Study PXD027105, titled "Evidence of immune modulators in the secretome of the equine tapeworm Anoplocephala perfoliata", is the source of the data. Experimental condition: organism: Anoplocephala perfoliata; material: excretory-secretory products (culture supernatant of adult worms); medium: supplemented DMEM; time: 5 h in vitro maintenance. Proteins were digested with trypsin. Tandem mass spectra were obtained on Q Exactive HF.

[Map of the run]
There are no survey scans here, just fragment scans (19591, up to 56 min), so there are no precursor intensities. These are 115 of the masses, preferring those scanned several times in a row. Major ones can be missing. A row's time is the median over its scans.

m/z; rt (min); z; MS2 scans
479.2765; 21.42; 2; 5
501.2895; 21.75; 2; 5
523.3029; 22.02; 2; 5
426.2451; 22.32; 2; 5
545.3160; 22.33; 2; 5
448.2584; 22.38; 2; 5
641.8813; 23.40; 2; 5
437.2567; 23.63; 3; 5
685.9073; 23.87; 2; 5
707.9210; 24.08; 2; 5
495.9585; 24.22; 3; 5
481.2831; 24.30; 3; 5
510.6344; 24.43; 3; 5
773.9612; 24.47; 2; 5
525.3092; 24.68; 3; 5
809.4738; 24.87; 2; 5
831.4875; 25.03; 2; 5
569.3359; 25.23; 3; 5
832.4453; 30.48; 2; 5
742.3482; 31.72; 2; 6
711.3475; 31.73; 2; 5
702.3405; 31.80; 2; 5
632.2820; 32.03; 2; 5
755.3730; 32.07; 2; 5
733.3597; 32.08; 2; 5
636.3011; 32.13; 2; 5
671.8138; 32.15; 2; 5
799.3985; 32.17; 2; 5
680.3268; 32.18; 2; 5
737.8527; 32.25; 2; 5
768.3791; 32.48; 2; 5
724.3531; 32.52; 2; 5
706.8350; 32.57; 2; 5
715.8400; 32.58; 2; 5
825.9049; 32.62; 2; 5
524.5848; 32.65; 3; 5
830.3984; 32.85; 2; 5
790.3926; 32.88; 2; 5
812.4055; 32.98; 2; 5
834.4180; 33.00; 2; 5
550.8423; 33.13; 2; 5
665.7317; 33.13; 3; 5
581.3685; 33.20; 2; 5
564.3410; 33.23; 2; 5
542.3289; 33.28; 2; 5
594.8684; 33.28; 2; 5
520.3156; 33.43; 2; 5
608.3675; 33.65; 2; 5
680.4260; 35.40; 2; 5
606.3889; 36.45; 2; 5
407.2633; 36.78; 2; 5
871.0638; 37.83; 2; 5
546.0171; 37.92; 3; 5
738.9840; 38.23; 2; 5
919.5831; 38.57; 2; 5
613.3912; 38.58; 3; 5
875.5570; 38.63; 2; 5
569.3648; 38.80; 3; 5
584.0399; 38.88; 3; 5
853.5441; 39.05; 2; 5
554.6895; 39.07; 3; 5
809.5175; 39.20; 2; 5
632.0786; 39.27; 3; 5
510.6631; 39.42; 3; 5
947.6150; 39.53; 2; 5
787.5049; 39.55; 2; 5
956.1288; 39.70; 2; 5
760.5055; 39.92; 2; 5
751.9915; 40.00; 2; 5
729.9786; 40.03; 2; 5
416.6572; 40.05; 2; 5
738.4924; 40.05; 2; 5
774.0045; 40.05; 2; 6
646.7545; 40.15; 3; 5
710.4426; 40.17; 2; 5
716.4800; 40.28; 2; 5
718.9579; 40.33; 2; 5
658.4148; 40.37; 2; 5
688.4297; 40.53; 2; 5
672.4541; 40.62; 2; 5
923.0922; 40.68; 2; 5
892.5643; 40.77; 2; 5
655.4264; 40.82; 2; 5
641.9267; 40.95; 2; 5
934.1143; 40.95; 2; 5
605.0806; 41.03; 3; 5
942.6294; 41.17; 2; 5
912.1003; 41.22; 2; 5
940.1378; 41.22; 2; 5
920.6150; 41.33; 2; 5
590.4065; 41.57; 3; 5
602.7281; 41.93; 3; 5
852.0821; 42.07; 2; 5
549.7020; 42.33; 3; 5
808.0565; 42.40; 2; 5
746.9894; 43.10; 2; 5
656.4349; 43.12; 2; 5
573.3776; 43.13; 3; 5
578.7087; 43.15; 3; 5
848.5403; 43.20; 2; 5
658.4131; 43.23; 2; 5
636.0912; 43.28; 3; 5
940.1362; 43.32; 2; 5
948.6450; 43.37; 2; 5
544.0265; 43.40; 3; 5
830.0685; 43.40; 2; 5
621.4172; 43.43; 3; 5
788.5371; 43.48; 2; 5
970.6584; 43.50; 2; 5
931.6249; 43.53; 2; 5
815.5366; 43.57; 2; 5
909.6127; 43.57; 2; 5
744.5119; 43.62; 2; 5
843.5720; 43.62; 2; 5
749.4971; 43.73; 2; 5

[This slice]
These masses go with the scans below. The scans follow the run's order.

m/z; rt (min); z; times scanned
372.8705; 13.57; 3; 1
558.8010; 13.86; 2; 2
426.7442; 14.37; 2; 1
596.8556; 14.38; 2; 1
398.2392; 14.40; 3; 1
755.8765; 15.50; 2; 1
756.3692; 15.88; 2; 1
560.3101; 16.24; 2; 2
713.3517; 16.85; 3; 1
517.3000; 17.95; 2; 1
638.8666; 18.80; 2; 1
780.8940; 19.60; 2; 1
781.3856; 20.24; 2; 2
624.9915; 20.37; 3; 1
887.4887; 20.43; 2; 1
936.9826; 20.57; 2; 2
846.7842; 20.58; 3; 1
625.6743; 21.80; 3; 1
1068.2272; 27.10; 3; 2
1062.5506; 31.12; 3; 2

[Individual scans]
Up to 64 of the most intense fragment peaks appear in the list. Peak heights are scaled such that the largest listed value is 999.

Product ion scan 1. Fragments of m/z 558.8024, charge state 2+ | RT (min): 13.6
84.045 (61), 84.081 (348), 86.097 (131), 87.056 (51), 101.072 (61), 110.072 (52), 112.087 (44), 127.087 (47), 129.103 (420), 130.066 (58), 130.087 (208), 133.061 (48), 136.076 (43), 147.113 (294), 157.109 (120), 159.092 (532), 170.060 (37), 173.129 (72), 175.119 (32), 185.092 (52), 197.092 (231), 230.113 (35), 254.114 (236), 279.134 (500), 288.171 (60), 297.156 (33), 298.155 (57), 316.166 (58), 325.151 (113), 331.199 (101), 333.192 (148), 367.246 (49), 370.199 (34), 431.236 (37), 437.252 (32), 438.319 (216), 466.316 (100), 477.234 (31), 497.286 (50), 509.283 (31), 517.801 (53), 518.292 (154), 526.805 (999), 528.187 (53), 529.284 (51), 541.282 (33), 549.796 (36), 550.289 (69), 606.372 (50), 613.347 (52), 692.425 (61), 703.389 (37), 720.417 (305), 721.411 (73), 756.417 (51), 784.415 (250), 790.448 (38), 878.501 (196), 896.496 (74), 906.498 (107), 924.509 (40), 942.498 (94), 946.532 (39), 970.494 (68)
Interpreted peaks:
- precursor-CH4SO^2, 526.805
- immonium W, 159.092
- y(1)-H2O, 129.103
- immonium K-NH3, 84.081
- b(7)-CH4SO, 720.417
- y(1), 147.113
- b(7), 784.415
- a(4), 438.319
- y(1)-NH3, 130.087
- y(2), 333.192
- immonium L/I, 86.097
- b(8)-CH4SO, 906.498
- b(4), 466.316
- a(8), 942.498
- y(8)-CH4SO, 896.496
- precursor-NH3^2, 550.289
- b(8), 970.494
- y(2)-NH3, 316.166
- b(5), 613.347
- immonium N, 87.056
- a(7), 756.417
- b(6)-CH4SO, 606.372
- b(3), 367.246
- immonium R-NH3, 112.087
- precursor-H2O^2, 549.796
- b(8)-NH3^2, 477.234
Suggested sequence: RPLVM[Oxidation]GNWK
Chance of being right: 0.99

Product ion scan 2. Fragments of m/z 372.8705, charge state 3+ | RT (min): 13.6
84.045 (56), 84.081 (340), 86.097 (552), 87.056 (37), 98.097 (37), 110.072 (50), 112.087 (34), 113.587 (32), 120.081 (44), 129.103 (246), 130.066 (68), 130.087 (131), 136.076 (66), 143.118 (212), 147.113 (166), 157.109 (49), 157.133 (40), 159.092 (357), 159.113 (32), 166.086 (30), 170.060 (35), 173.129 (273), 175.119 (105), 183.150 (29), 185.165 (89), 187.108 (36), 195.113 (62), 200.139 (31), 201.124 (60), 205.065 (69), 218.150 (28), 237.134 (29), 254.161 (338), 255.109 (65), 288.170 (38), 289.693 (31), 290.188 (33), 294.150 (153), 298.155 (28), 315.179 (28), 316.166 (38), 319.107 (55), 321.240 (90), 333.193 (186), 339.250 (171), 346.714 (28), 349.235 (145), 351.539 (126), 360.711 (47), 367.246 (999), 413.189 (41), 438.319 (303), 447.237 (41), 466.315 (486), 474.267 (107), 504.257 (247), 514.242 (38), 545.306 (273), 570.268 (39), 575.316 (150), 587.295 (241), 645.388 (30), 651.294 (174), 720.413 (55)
Same neutral mass as scan 1, at another charge and at about the same time. The peaks in common include scan 1's b(3), b(4), y(1) and y(2).
Interpreted peaks:
- b(3), 367.246
- immonium L/I, 86.097
- b(4), 466.315
- immonium W, 159.092
- immonium K-NH3, 84.081
- b(2), 254.161
- a(4), 438.319
- y(4), 504.257
- y(1)-H2O, 129.103
- y(5)-CH4SO, 587.295
- y(2), 333.193
- y(5), 651.294
- a(3), 339.250
- y(1), 147.113
- b(3)-H2O, 349.235
- y(1)-NH3, 130.087
- precursor-CH4SO^3, 351.539
- b(3)-H2O^2, 175.119
- int M[Oxidation]G, 205.065
- b(7)-CH4SO, 720.413
- int M[Oxidation]GN, 319.107
- y(3), 447.237
- y(2)-NH3, 316.166
- immonium N, 87.056
- immonium R-NH3, 112.087
- b(2)-NH3, 237.134
Suggested sequence: RPLVM[Oxidation]GNWK
Chance of being right: 0.99

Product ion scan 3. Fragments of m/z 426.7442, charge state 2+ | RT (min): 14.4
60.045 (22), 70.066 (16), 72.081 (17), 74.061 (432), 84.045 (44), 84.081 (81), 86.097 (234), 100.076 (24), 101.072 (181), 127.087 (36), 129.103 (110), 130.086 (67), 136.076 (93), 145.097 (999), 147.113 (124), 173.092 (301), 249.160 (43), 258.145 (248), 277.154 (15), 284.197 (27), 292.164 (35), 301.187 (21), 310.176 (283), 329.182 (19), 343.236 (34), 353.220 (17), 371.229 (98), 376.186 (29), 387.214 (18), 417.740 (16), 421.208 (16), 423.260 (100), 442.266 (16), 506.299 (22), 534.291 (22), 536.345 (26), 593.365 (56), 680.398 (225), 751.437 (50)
Interpreted peaks:
- a(2), 145.097
- a(1), 74.061
- b(2), 173.092
- y(2), 310.176
- int SGL, 258.145
- immonium L/I, 86.097
- y(6), 680.398
- y(1), 147.113
- y(1)-H2O, 129.103
- y(3), 423.260
- int SGLL, 371.229
- immonium Y, 136.076
- immonium K-NH3, 84.081
- y(1)-NH3, 130.086
- y(5), 593.365
- y(7), 751.437
- int LY-CO, 249.160
- y(2)-H2O, 292.164
- int GLL, 284.197
- y(4), 536.345
- immonium S, 60.045
- int ASGL, 329.182
- precursor-H2O^2, 417.740
- int LY, 277.154
Suggested sequence: TASGLLYK
Chance of being right: 0.99

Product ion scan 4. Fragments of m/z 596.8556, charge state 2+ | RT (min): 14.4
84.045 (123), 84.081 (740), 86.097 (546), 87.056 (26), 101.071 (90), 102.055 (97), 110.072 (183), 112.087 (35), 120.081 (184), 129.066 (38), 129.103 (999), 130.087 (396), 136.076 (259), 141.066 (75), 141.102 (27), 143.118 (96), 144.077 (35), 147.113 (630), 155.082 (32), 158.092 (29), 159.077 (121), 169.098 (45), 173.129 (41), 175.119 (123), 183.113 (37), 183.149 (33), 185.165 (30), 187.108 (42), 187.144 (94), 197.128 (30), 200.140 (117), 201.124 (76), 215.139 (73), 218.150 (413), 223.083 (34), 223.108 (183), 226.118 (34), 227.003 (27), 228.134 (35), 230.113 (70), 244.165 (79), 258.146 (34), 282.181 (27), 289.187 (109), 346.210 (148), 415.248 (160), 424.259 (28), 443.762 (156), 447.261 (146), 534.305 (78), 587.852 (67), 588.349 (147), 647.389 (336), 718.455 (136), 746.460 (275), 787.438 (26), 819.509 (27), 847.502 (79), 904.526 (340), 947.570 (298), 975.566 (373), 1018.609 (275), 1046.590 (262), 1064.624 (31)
Interpreted peaks:
- y(1)-H2O, 129.103
- immonium K-NH3, 84.081
- y(1), 147.113
- immonium L/I, 86.097
- y(2), 218.150
- y(1)-NH3, 130.087
- b(9), 975.566
- b(8), 904.526
- b(5), 647.389
- a(9), 947.570
- y(10)-H2O, 1018.609
- b(6), 746.460
- b(10), 1046.590
- immonium Y, 136.076
- b(7)-H2O^2, 415.248
- b(8)-H2O^2, 443.762
- y(4), 346.210
- precursor-NH3^2, 588.349
- y(5), 447.261
- int TG, 159.077
- y(2)-H2O, 200.140
- y(3), 289.187
- int IT-CO, 187.144
- int GA-CO, 101.071
- b(7), 847.502
- b(4), 534.305
- y(2)-NH3, 201.124
- int TG-H2O, 141.066
- int IT, 215.139
- int TGA, 230.113
- precursor-H2O^2, 587.852
- int GA, 129.066
- immonium R-NH3, 112.087
- int VTG, 258.146
- int IT-H2O, 197.128
- b(7)^2, 424.259
- a(7), 819.509
Suggested sequence: RITYLVTGAAK
Chance of being right: 0.99

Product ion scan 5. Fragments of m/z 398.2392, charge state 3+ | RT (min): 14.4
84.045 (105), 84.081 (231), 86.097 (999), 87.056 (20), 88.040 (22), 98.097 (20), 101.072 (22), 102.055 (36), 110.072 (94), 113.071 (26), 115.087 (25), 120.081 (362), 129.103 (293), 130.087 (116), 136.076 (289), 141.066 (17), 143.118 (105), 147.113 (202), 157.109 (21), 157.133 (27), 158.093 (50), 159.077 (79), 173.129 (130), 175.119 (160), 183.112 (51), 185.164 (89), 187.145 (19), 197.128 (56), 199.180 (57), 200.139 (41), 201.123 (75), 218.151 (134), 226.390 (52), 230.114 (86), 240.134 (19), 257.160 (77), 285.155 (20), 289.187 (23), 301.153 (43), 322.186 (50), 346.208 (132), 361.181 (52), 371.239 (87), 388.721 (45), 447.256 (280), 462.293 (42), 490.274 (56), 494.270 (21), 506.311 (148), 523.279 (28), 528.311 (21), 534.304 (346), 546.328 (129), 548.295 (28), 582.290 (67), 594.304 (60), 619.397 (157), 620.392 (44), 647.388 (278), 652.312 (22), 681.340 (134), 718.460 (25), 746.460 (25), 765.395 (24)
The same neutral mass as scan 4, in a different charge state and at about the same time. Shared peaks include scan 4's b(4), b(5), b(6), y(1), y(2), y(3), y(4) and y(5).
Interpreted peaks:
- immonium L/I, 86.097
- b(4), 534.304
- y(1)-H2O, 129.103
- immonium Y, 136.076
- y(5), 447.256
- b(5), 647.388
- immonium K-NH3, 84.081
- y(1), 147.113
- a(5), 619.397
- a(4), 506.311
- y(2), 218.151
- y(4), 346.208
- y(6), 546.328
- y(1)-NH3, 130.087
- b(3), 371.239
- int TGA, 230.114
- int TG, 159.077
- y(2)-NH3, 201.123
- int TGAA, 301.153
- y(2)-H2O, 200.139
- a(6), 718.460
- b(6), 746.460
- y(3), 289.187
- y(6)-H2O, 528.311
- int TG-H2O, 141.066
Suggested sequence: RITYLVTGAAK
Chance of being right: 0.99

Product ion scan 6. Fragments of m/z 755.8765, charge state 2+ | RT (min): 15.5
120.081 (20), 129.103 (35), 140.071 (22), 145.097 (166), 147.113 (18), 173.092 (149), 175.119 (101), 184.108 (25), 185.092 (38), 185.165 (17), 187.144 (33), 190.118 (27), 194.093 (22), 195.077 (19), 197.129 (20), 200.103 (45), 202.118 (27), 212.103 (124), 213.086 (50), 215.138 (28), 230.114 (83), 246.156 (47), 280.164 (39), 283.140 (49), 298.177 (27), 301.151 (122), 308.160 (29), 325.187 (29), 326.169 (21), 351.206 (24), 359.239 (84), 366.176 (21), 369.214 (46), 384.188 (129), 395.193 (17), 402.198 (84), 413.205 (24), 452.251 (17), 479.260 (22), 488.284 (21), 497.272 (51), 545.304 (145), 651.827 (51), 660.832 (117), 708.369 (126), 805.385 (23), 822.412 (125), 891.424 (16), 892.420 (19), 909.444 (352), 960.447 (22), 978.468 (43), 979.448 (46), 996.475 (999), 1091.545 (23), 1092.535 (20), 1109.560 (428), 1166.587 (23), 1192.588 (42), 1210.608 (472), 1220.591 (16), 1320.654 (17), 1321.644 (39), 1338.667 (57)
Interpreted peaks:
- y(9), 996.475
- y(11), 1210.608
- y(10), 1109.560
- y(8), 909.444
- a(2), 145.097
- b(2), 173.092
- y(5), 545.304
- b(4)-H2O, 384.188
- y(6), 708.369
- y(7), 822.412
- int QT-H2O, 212.103
- b(3), 301.151
- y(12)-H2O^2, 660.832
- y(1), 175.119
- y(3), 359.239
- b(4), 402.198
- int QT, 230.114
- y(12), 1338.667
- b(5)-H2O, 497.272
- b(3)-H2O, 283.140
- y(2), 246.156
- y(9)-NH3, 979.448
- int AQ, 200.103
- y(9)-H2O, 978.468
- y(11)-H2O, 1192.588
- y(12)-NH3, 1321.644
- int TL-CO, 187.144
- int TL, 215.138
- int QT-CO, 202.118
- y(7)-NH3, 805.385
- y(10)-H2O, 1091.545
- y(4), 488.284
- y(10)-NH3, 1092.535
- int TL-H2O, 197.129
- y(8)-NH3, 892.420
- y(12)-H2O, 1320.654
Suggested sequence: TAQTLSSNYGELAR
Chance of being right: 0.99

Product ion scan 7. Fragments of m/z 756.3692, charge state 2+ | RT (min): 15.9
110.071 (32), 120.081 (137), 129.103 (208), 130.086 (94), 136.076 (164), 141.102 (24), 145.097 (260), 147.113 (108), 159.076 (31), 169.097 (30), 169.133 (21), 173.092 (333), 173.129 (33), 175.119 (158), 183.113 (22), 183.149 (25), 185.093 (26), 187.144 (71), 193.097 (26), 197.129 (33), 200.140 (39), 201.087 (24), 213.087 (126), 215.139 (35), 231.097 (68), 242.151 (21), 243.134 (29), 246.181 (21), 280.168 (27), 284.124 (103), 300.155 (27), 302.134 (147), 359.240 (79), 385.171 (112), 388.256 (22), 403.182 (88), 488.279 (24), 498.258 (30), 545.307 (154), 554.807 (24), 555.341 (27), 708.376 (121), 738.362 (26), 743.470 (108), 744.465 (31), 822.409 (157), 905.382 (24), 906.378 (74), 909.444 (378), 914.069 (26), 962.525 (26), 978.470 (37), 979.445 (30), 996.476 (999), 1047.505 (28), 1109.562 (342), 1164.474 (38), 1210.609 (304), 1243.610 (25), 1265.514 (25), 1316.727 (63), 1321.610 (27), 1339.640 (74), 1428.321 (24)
Relative to scan 6, this peptide measures about 0.99 Da heavier. The peaks in common include scan 6's y(4), y(5), y(6), y(7), y(8), y(9), y(10) and y(11). Moved by the same mass: that scan's b(3) to 302.134, b(4) to 403.182, y(12) to 1339.640.
Interpreted peaks:
- y(9), 996.476
- y(8), 909.444
- y(10), 1109.562
- b(2), 173.092
- y(11), 1210.609
- a(2), 145.097
- immonium Y, 136.076
- y(1), 175.119
- y(7), 822.409
- y(5), 545.307
- b(3), 302.134
- int Q[Deamidated]T-H2O, 213.087
- y(6), 708.376
- b(4)-H2O, 385.171
- b(3)-H2O, 284.124
- b(4), 403.182
- y(3), 359.240
- y(12), 1339.640
- int TL-CO, 187.144
- int Q[Deamidated]T, 231.097
- y(9)-H2O, 978.470
- int TL, 215.139
- int TL-H2O, 197.129
- y(9)-NH3, 979.445
- b(5)-H2O, 498.258
- int EL, 243.134
- int GEL, 300.155
- int AQ[Deamidated], 201.087
- y(4), 488.279
Suggested sequence: TAQ[Deamidated]TLSSNYGELAR
Chance of being right: 0.99

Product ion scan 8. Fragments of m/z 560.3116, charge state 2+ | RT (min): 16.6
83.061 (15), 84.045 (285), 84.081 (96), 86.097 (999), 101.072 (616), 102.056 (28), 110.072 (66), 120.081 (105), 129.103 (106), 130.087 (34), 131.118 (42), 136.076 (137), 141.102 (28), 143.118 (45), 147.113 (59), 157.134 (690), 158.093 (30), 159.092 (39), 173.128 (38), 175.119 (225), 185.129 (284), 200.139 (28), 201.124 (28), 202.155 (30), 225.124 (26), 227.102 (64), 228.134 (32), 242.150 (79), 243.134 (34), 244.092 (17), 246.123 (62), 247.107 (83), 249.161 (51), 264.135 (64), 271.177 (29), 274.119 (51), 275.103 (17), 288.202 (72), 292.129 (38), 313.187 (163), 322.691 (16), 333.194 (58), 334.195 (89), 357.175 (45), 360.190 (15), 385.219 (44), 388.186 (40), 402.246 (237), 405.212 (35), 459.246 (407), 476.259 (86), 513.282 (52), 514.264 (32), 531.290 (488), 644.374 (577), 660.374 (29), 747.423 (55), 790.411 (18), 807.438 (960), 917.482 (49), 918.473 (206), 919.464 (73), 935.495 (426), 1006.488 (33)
Interpreted peaks:
- immonium L/I, 86.097
- y(6), 807.438
- a(2), 157.134
- immonium Q, 101.072
- y(5), 644.374
- y(4), 531.290
- y(7), 935.495
- y(7)-H2O^2, 459.246
- immonium E-H2O, 84.045
- b(2), 185.129
- y(3), 402.246
- y(1), 175.119
- y(7)-NH3, 918.473
- b(3), 313.187
- immonium Y, 136.076
- int LQ, 242.150
- y(2), 288.202
- int QY-CO, 264.135
- y(4)-H2O, 513.282
- y(7)-H2O, 917.482
- int IEN, 357.175
- y(3)-NH3, 385.219
- int QY, 292.129
- int LQY, 405.212
- int IE, 243.134
- int NI, 228.134
- y(4)-NH3, 514.264
- y(1)-NH3, 158.093
- y(2)-NH3, 271.177
- int NI-CO, 200.139
- immonium E, 102.056
- int IE-H2O, 225.124
- y(6)-NH3, 790.411
- int EN, 244.092
- y(5)^2, 322.691
Suggested sequence: ALQYIENIR
Chance of being right: 0.99

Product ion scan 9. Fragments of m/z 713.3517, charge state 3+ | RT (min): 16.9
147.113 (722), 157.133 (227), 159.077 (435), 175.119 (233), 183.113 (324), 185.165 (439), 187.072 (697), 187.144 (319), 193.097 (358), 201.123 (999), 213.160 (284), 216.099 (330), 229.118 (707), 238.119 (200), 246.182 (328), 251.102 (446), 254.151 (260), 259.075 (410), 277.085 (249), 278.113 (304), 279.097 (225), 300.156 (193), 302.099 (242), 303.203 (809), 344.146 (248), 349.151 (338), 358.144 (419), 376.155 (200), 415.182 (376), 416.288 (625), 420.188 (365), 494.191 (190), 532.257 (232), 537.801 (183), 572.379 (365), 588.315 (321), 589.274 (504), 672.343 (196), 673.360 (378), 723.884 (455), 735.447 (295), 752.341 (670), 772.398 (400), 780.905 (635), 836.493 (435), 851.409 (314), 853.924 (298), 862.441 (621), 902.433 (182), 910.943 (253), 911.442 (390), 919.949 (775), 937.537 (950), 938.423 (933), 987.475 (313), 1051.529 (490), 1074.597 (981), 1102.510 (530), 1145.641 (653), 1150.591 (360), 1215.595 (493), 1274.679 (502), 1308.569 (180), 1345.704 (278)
Interpreted peaks:
- int DI-CO, 201.123
- y(10), 1074.597
- y(9), 937.537
- b(18)-NH3^2, 938.423
- y(3), 303.203
- y(17)^2, 919.949
- y(1), 147.113
- int DI, 229.118
- b(2), 187.072
- y(11), 1145.641
- y(15)^2, 780.905
- y(4), 416.288
- y(16)^2, 862.441
- y(12), 1274.679
- y(14)^2, 723.884
- int DY-CO, 251.102
- int VI-CO, 185.165
- y(8), 836.493
- a(2), 159.077
- y(15)-NH3^2, 772.398
- y(17)-NH3^2, 911.442
- y(13)^2, 673.360
- b(4), 415.182
- y(6), 572.379
- int NT, 216.099
- y(2), 246.182
- b(19)-H2O^2, 987.475
- int YN, 278.113
- y(16)-NH3^2, 853.924
- y(7), 735.447
- int VI, 213.160
- y(13), 1345.704
- y(17)-H2O^2, 910.943
- int DID, 344.146
- int DY, 279.097
- b(3), 300.156
- int DYNT, 494.191
- y(10)^2, 537.801
Suggested sequence: ADIDYNTAEAHTTYGVIGVK
Chance of being right: 0.99

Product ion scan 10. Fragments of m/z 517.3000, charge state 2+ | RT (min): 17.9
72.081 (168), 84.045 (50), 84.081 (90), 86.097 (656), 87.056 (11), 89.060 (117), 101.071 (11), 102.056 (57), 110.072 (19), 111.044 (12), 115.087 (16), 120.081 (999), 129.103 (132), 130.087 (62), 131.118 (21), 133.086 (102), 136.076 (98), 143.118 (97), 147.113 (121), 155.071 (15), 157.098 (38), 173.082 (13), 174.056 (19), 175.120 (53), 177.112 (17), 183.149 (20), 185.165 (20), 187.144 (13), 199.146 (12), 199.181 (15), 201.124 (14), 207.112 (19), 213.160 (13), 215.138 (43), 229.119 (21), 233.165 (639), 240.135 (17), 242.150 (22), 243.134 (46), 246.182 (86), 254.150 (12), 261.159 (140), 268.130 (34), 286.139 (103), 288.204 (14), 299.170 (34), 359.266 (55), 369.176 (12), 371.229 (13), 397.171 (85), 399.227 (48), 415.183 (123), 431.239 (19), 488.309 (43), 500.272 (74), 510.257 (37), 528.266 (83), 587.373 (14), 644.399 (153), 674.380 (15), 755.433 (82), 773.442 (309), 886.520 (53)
Interpreted peaks:
- immonium F, 120.081
- immonium L/I, 86.097
- a(2), 233.165
- y(7), 773.442
- immonium V, 72.081
- y(6), 644.399
- b(2), 261.159
- y(1)-H2O, 129.103
- int EGVE, 415.183
- y(1), 147.113
- int EGV, 286.139
- immonium K-NH3, 84.081
- y(2), 246.182
- y(7)-H2O, 755.433
- y(1)-NH3, 130.087
- immonium E, 102.056
- y(3), 359.266
- y(8), 886.520
- immonium E-H2O, 84.045
- int LEGV, 399.227
- int LE, 243.134
- int LE-CO, 215.138
- y(4), 488.309
- int GV, 157.098
- int EGV-H2O, 268.130
- int VE, 229.119
- int IV-CO, 185.165
- int VE-CO, 201.124
- y(5), 587.373
- int IV, 213.160
Suggested sequence: FLEGVEIVK
Chance of being right: 0.99

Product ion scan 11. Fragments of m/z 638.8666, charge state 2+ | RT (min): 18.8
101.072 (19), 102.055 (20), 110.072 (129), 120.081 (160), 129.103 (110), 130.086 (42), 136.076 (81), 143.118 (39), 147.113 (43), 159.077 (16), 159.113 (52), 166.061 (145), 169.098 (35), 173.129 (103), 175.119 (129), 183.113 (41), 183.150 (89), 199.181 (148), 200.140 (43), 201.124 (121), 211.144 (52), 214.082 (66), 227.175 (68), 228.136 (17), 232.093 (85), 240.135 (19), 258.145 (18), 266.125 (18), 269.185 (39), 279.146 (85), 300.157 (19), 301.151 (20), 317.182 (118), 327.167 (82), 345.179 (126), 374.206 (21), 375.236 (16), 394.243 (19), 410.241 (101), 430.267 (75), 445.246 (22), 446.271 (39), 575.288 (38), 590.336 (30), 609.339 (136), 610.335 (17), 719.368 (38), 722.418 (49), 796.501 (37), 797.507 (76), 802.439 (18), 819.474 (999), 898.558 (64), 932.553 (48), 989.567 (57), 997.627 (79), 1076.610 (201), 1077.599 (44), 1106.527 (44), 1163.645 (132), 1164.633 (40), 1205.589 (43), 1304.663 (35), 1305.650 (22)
Interpreted peaks:
- y(7), 819.474
- y(10), 1076.610
- y(5), 609.339
- y(11), 1163.645
- y(1), 175.119
- b(4), 345.179
- b(2), 201.124
- a(4), 317.182
- a(2), 173.129
- y(7)^2, 410.241
- int LP-CO, 183.150
- int SSG, 232.093
- b(4)-H2O, 327.167
- immonium Y, 136.076
- int SSG-H2O, 214.082
- y(9), 989.567
- int LP, 211.144
- y(6), 722.418
- y(8), 932.553
- b(2)-H2O, 183.113
- y(4), 446.271
- int PIYA, 445.246
- int PIY, 374.206
- int SGL-H2O, 240.135
- int SGL, 258.145
- y(7)-NH3, 802.439
- y(3), 375.236
Suggested sequence: ISSGLPIYALSR
Chance of being right: 0.99

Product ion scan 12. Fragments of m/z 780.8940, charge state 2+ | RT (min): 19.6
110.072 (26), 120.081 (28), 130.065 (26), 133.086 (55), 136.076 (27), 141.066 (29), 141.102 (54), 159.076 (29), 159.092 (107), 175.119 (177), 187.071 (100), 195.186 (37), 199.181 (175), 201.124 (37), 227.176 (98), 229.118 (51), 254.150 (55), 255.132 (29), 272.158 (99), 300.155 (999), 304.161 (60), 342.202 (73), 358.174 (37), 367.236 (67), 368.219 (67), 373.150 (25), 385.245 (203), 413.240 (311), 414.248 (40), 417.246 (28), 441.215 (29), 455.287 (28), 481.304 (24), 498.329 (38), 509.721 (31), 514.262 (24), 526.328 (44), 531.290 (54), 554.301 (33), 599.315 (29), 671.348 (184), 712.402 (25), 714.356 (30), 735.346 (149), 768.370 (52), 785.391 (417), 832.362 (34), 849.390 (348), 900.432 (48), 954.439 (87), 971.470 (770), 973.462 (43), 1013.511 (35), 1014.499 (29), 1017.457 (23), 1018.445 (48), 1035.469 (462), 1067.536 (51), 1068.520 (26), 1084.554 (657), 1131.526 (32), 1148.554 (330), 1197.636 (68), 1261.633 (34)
Interpreted peaks:
- b(3), 300.155
- y(8)-CH4SO, 971.470
- y(9)-CH4SO, 1084.554
- y(8), 1035.469
- y(7)-CH4SO, 785.391
- y(7), 849.390
- y(9), 1148.554
- b(4), 413.240
- a(4), 385.245
- y(6)-CH4SO, 671.348
- y(1), 175.119
- int LI-CO, 199.181
- y(6), 735.346
- immonium W, 159.092
- b(2), 187.071
- a(3), 272.158
- int LI, 227.176
- int DLI, 342.202
- y(10)-CH4SO, 1197.636
- y(2), 304.161
- y(4), 531.290
- int DL, 229.118
- y(8)-NH3, 1018.445
- b(5), 526.328
- a(5), 498.329
- int DL-CO, 201.124
- y(10), 1261.633
- y(7)-NH3, 832.362
- y(9)-NH3, 1131.526
- y(8)-NH3^2, 509.721
- a(2), 159.076
- y(3), 417.246
- int DLIL, 455.287
- b(6), 712.402
- y(4)-NH3, 514.262
- y(8)-H2O, 1017.457
Suggested sequence: ADLILWNGM[Oxidation]NLER
Chance of being right: 0.99

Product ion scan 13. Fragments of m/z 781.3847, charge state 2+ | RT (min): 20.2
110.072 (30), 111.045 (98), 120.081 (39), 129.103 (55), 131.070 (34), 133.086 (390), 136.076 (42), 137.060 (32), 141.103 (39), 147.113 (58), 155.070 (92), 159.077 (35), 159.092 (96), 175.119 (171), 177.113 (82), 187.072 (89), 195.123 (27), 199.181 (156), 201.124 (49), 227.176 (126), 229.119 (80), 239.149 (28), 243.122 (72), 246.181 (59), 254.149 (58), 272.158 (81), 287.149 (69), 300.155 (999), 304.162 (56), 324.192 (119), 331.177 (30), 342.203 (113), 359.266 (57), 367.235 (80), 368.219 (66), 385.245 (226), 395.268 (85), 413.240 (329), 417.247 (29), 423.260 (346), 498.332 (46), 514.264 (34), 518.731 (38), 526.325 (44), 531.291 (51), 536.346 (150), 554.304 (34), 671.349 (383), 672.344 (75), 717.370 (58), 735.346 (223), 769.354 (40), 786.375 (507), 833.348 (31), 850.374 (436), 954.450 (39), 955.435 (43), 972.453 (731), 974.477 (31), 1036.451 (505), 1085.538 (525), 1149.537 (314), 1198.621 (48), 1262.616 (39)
Compared with scan 12, this peptide measures about 0.98 Da heavier. The peaks in common include that scan's b(3), b(4), b(5), y(1), y(2), y(3), y(4) and y(6). Shifted by that mass: that scan's y(7) to 850.374, y(8) to 1036.451, y(9) to 1149.537, y(10) to 1262.616.
Interpreted peaks:
- b(3), 300.155
- y(8)-CH4SO, 972.453
- y(9)-CH4SO, 1085.538
- y(7)-CH4SO, 786.375
- y(8), 1036.451
- y(7), 850.374
- y(6)-CH4SO, 671.349
- b(4), 413.240
- y(9), 1149.537
- a(4), 385.245
- y(6), 735.346
- y(1), 175.119
- int DLI, 342.203
- immonium W, 159.092
- b(2), 187.072
- a(3), 272.158
- y(2), 304.162
- y(4), 531.291
- y(10)-CH4SO, 1198.621
- a(5), 498.332
- b(5), 526.325
- y(10), 1262.616
- y(8)^2, 518.731
- a(2), 159.077
- y(4)-NH3, 514.264
- y(7)-NH3, 833.348
- y(3), 417.247
Suggested sequence: ADLILWN[Deamidated]GM[Oxidation]NLER
Chance of being right: 0.99

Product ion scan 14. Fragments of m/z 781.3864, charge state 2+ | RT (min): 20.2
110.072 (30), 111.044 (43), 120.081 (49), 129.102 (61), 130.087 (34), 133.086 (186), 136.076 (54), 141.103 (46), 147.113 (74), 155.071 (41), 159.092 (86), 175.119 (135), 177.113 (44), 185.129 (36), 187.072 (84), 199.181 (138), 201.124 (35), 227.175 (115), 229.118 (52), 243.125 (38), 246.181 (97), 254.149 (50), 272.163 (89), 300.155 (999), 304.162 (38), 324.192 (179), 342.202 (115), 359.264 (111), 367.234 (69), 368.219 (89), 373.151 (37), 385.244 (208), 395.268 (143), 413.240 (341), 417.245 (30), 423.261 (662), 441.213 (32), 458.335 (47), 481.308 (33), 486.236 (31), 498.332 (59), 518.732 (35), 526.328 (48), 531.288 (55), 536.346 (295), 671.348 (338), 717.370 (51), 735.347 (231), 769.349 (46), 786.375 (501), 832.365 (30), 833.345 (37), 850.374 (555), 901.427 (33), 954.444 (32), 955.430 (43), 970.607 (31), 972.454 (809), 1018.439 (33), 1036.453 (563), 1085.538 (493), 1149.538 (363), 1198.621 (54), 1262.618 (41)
The same precursor as scan 13 and at about the same time. Shared peaks include that scan's y(3), y(4), y(6), y(7), y(8), y(8)^2, y(9) and y(10).
Interpreted peaks:
- b(3), 300.155
- y(8)-CH4SO, 972.454
- y(8), 1036.453
- y(7), 850.374
- y(7)-CH4SO, 786.375
- y(9)-CH4SO, 1085.538
- y(9), 1149.538
- b(4), 413.240
- y(6)-CH4SO, 671.348
- y(6), 735.347
- a(4), 385.244
- y(1), 175.119
- int DLI, 342.202
- a(3), 272.163
- immonium W, 159.092
- b(2), 187.072
- a(5), 498.332
- y(4), 531.288
- y(10)-CH4SO, 1198.621
- b(5), 526.328
- y(10), 1262.618
- y(2), 304.162
- y(7)-NH3, 833.345
- y(8)^2, 518.732
- y(8)-H2O, 1018.439
- y(3), 417.245
- y(7)-H2O, 832.365
Suggested sequence: ADLILWN[Deamidated]GM[Oxidation]NLER
Chance of being right: 0.99

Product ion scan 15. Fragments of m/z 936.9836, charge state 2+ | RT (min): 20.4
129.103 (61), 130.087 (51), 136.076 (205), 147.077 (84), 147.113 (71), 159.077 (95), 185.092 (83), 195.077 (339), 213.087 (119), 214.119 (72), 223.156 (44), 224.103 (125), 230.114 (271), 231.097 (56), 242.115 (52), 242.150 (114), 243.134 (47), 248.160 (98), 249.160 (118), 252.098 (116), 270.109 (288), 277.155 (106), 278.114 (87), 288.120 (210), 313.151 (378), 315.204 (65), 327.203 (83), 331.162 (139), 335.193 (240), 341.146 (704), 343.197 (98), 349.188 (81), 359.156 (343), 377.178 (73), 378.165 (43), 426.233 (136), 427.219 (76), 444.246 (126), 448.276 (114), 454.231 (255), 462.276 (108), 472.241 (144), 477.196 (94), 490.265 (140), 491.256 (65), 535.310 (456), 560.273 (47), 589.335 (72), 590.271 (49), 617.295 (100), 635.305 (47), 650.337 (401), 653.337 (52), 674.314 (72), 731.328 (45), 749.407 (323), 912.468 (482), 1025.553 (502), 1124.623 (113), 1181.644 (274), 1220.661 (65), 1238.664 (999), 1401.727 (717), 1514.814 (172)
Interpreted peaks:
- y(12), 1238.664
- y(13), 1401.727
- b(4)-H2O, 341.146
- y(9), 1025.553
- y(8), 912.468
- y(5), 535.310
- y(6), 650.337
- b(4), 359.156
- y(7), 749.407
- b(3)-H2O, 270.109
- y(11), 1181.644
- int TGA, 230.114
- b(5)-H2O, 454.231
- y(3), 335.193
- b(3), 288.120
- immonium Y, 136.076
- y(14), 1514.814
- b(5), 472.241
- a(4), 331.162
- a(5), 444.246
- b(2)-H2O, 213.087
- int LY-CO, 249.160
- int GAL, 242.150
- y(4), 448.276
- y(10), 1124.623
- int LY, 277.155
- b(6)-H2O, 617.295
- int TGAL, 343.197
- y(2), 248.160
- int TG, 159.077
- int YGG, 278.114
- int GGVL, 327.203
- b(7)-H2O, 674.314
- int GGV, 214.119
- y(1), 147.113
- y(12)-H2O, 1220.661
- y(1)-H2O, 129.103
- b(2), 231.097
- y(1)-NH3, 130.087
- b(6), 635.305
- int YVD, 378.165
Suggested sequence: ETGALYGGVLYVDSLSTK
Chance of being right: 0.99

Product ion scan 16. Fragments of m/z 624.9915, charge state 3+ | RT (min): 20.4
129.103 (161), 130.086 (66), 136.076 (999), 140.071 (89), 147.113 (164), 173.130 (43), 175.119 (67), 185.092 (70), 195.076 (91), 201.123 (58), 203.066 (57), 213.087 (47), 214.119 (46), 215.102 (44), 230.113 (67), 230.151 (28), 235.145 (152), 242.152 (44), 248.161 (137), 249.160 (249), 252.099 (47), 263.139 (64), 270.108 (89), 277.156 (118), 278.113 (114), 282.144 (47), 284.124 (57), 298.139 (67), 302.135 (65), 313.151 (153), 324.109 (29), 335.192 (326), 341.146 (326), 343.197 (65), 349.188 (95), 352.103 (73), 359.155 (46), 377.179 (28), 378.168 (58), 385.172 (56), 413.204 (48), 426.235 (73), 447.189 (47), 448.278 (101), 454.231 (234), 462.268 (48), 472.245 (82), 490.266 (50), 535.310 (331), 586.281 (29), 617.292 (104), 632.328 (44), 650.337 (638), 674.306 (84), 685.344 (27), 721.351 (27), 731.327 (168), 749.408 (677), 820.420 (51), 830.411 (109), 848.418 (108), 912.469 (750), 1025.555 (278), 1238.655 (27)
Same neutral mass as scan 15, in a different charge state and at about the same time. Shared peaks include scan 15's y(3), y(4), y(5), y(6), y(7), y(8), y(9) and y(12).
Interpreted peaks:
- immonium Y, 136.076
- y(8), 912.469
- y(7), 749.408
- y(6), 650.337
- y(5), 535.310
- y(3), 335.192
- b(4)-H2O, 341.146
- y(9), 1025.555
- int LY-CO, 249.160
- b(5)-H2O, 454.231
- y(1), 147.113
- y(1)-H2O, 129.103
- int YV-CO, 235.145
- y(2), 248.161
- int LY, 277.156
- int YGG, 278.113
- b(9)-H2O, 830.411
- b(9), 848.418
- b(6)-H2O, 617.292
- y(4), 448.278
- b(3)-H2O, 270.108
- b(5), 472.245
- int TGA, 230.113
- y(1)-NH3, 130.086
- int VDS, 302.135
- int TGAL, 343.197
- int YV, 263.139
- int SL, 201.123
- int YVD, 378.168
- int VDS-H2O, 284.124
- int DS, 203.066
- a(9), 820.420
- b(2)-H2O, 213.087
- b(4), 359.155
- int GGV, 214.119
- y(6)-H2O, 632.328
- int GAL, 242.152
- int VD, 215.102
- int SL-CO, 173.130
- y(2)-H2O, 230.151
- y(12), 1238.655
Suggested sequence: ETGALYGGVLYVDSLSTK
Chance of being right: 0.99

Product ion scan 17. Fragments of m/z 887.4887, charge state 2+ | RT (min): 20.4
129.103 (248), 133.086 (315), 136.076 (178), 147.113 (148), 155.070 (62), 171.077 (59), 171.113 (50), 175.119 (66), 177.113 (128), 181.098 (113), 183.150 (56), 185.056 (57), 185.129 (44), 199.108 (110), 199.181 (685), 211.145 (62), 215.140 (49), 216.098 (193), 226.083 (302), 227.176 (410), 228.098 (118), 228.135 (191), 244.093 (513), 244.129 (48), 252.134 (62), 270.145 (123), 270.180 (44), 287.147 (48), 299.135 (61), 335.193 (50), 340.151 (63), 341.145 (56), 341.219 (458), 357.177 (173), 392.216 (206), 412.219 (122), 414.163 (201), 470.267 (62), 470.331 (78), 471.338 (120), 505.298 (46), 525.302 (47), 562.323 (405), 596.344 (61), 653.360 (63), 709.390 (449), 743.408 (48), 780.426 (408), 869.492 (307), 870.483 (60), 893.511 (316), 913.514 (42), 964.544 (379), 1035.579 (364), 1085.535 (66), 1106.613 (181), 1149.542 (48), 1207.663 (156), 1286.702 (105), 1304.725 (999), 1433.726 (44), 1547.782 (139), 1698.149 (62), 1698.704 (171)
Interpreted peaks:
- y(14), 1304.725
- a(2), 199.181
- int NE, 244.093
- b(3), 341.219
- y(7), 709.390
- b(2), 227.176
- y(8), 780.426
- y(6), 562.323
- y(10), 964.544
- y(11), 1035.579
- y(9), 893.511
- int NE-H2O, 226.083
- y(1)-H2O, 129.103
- y(4), 392.216
- int NE-CO, 216.098
- int IN, 228.135
- y(12), 1106.613
- int INE, 357.177
- y(13), 1207.663
- y(1), 147.113
- int PTA, 270.145
- int PTAAA, 412.219
- int PT-H2O, 181.098
- int PT, 199.108
- y(14)-H2O, 1286.702
- b(4), 470.267
- int PTA-H2O, 252.134
- int NEP, 341.145
- y(3), 335.193
- int GL, 171.113
- int TAA, 244.129
- int PTAAAL, 525.302
- y(5), 505.298
- int AL, 185.129
Suggested sequence: IINEPTAAALAFGLGSTK
Chance of being right: 0.99

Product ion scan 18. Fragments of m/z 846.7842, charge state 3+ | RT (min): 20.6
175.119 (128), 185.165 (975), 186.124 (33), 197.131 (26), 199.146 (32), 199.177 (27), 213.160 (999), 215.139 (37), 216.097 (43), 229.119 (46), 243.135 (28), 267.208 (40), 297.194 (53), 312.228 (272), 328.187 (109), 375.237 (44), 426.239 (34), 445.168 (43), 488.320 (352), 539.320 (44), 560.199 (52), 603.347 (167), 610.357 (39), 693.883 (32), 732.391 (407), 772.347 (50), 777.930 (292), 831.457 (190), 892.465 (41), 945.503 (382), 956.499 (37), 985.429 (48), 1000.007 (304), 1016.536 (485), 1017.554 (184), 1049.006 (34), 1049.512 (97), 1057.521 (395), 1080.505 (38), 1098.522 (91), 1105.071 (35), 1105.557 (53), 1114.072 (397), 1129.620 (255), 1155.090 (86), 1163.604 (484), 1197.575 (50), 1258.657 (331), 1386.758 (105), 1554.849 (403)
Interpreted peaks:
- b(2), 213.160
- a(2), 185.165
- y(9), 1016.536
- y(21)^2, 1163.604
- y(6), 732.391
- y(14), 1554.849
- y(20)^2, 1114.072
- y(19)^2, 1057.521
- y(8), 945.503
- y(4), 488.320
- y(11), 1258.657
- y(18)^2, 1000.007
- y(14)^2, 777.930
- b(3), 312.228
- y(10), 1129.620
- y(7), 831.457
- y(5), 603.347
- y(1), 175.119
- int VLD, 328.187
- y(12), 1386.758
- y(21)-NH3^2, 1155.090
- y(20)-NH3^2, 1105.557
- int PAK, 297.194
- int LD, 229.119
- int PAKEL, 539.320
- y(3), 375.237
- int DSQN, 445.168
- int SQ, 216.097
- y(16)^2, 892.465
- int PAKELA, 610.357
- y(17)^2, 956.499
- int LT, 215.139
- y(19)-NH3^2, 1049.006
- int VV, 199.146
- y(12)^2, 693.883
- int EL, 243.135
- int LT-H2O, 197.131
Suggested sequence: LVVLDSQNDPAKELANVEDLTVR
Chance of being right: 0.99

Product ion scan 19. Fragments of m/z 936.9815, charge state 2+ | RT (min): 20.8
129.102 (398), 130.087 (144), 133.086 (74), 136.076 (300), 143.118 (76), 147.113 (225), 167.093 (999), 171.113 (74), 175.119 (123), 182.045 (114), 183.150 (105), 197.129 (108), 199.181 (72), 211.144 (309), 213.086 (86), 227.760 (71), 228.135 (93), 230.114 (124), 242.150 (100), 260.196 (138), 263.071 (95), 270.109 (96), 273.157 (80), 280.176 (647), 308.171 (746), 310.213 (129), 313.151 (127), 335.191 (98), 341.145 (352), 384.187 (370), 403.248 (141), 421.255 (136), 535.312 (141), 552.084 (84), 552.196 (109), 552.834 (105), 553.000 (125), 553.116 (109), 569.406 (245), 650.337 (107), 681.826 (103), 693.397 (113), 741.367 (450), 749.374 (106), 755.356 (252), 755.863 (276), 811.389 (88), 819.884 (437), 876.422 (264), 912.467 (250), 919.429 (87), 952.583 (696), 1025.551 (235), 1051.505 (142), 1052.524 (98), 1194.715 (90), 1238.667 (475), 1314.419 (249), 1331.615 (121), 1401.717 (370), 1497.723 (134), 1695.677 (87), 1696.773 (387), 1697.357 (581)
The same precursor as scan 15 and at about the same time. Recurring here: scan 15's y(1), y(3), y(5), y(6), y(8), y(9), y(12) and y(13).
Interpreted peaks:
- y(12), 1238.667
- y(1)-H2O, 129.102
- y(13), 1401.717
- b(4)-H2O, 341.145
- immonium Y, 136.076
- y(8), 912.467
- y(9), 1025.551
- y(1), 147.113
- y(1)-NH3, 130.087
- y(5), 535.312
- int TGA, 230.114
- y(6), 650.337
- int GAL, 242.150
- y(3), 335.191
- b(3)-H2O, 270.109
- b(2)-H2O, 213.086
Suggested sequence: ETGALYGGVLYVDSLSTK
Chance of being right: 0.90

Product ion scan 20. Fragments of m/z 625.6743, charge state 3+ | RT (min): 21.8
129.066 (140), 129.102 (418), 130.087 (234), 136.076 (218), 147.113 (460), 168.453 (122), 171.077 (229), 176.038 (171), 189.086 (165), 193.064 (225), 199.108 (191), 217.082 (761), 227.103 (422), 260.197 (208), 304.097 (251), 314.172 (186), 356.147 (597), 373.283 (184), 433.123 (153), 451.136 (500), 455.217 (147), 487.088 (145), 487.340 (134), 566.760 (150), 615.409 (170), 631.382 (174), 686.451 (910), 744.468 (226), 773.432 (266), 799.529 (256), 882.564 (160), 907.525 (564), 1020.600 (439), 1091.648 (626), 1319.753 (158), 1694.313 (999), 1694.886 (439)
Interpreted peaks:
- b(2), 217.082
- y(9), 1091.648
- int PEE, 356.147
- y(7), 907.525
- y(1), 147.113
- y(8), 1020.600
- y(1)-H2O, 129.102
- y(13)^2, 773.432
- y(1)-NH3, 130.087
- y(6), 744.468
- immonium Y, 136.076
- y(5), 631.382
- a(2), 189.086
- y(11), 1319.753
- int DLPE, 455.217
Suggested sequence: TDLPEEVALYINELKK
Chance of being right: 0.99

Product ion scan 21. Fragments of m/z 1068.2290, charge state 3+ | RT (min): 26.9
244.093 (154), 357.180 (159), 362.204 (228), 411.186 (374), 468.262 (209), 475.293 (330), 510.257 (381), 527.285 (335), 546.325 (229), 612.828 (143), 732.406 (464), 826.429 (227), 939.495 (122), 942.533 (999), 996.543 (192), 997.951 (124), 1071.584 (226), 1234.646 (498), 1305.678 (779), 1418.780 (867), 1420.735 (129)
Interpreted peaks:
- y(9), 942.533
- y(13), 1418.780
- y(12), 1305.678
- y(11), 1234.646
- y(7), 732.406
- b(5)-NH3, 510.257
- b(4)-NH3, 411.186
- b(5), 527.285
- y(5), 475.293
- y(6), 546.325
- y(4), 362.204
- y(10), 1071.584
- int PIWA, 468.262
- b(3), 357.180
Suggested sequence: QIDAVLNTLGAEAFNGAVIAYEPIWAIGTGK
Chance of being right: 0.50
Other possibilities: QIDAVIDALGVEAFNGAVIAYEPIWAIGTGK at M+1 - 0.35
Another sequence also explains some of the peaks.

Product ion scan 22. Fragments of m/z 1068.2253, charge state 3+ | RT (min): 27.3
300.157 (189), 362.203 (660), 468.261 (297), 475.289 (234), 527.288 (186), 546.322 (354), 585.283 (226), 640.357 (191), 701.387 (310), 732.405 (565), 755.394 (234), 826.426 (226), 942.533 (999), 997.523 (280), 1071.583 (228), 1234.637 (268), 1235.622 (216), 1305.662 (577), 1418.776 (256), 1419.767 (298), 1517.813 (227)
Interpreted peaks:
- y(9), 942.533
- y(4), 362.203
- y(12), 1305.662
- y(7), 732.405
- y(6), 546.322
- y(13)-NH3^2, 701.387
- y(13) iso1, 1419.767
- int PIWA, 468.261
- y(11), 1234.637
- y(13), 1418.776
- y(5), 475.289
- y(10), 1071.583
- y(14), 1517.813
- b(6), 640.357
- int IDA, 300.157
- b(5), 527.288
Suggested sequence: QIDAVLNTLGAEAFNGAVIAYEPIWAIGTGK
Chance of being right: 0.70
Other possibilities: QIDAVIDALGVEAFNGAVIAYEPIWAIGTGK at M+1 - 0.20
Another sequence also explains some of the peaks.

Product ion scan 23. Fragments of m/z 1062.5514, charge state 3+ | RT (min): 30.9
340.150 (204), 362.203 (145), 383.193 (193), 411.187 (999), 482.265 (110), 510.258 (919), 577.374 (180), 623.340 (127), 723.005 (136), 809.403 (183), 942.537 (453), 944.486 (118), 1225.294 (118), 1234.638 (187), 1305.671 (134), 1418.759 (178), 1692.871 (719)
Interpreted peaks:
- b(4), 411.187
- b(5), 510.258
- y(9), 942.537
- b(3), 340.150
- a(4), 383.193
- y(11), 1234.638
- y(13), 1418.759
- y(4), 362.203
- y(12), 1305.671
- b(6), 623.340
Suggested sequence: [Gln->pyro-Glu]-QIDAVLNTLGAEAFNGAVIAYEPIWAIGTGK
Chance of being right: 0.90

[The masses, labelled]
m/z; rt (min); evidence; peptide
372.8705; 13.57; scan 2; RPLVM[Oxidation]GNWK
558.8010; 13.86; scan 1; RPLVM[Oxidation]GNWK
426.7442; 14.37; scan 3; TASGLLYK
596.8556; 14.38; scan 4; RITYLVTGAAK
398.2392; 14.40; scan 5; RITYLVTGAAK
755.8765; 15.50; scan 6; TAQTLSSNYGELAR
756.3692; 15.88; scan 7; TAQ[Deamidated]TLSSNYGELAR
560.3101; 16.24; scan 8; ALQYIENIR
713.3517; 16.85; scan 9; ADIDYNTAEAHTTYGVIGVK
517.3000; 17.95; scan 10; FLEGVEIVK
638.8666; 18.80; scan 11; ISSGLPIYALSR
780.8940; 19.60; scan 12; ADLILWNGM[Oxidation]NLER
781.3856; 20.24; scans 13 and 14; ADLILWN[Deamidated]GM[Oxidation]NLER
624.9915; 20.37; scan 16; ETGALYGGVLYVDSLSTK
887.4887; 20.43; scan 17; IINEPTAAALAFGLGSTK
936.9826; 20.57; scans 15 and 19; ETGALYGGVLYVDSLSTK
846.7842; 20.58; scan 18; LVVLDSQNDPAKELANVEDLTVR
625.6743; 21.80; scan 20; TDLPEEVALYINELKK
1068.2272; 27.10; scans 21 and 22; QIDAVLNTLGAEAFNGAVIAYEPIWAIGTGK (uncertain)
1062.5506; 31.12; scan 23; [Gln->pyro-Glu]-QIDAVLNTLGAEAFNGAVIAYEPIWAIGTGK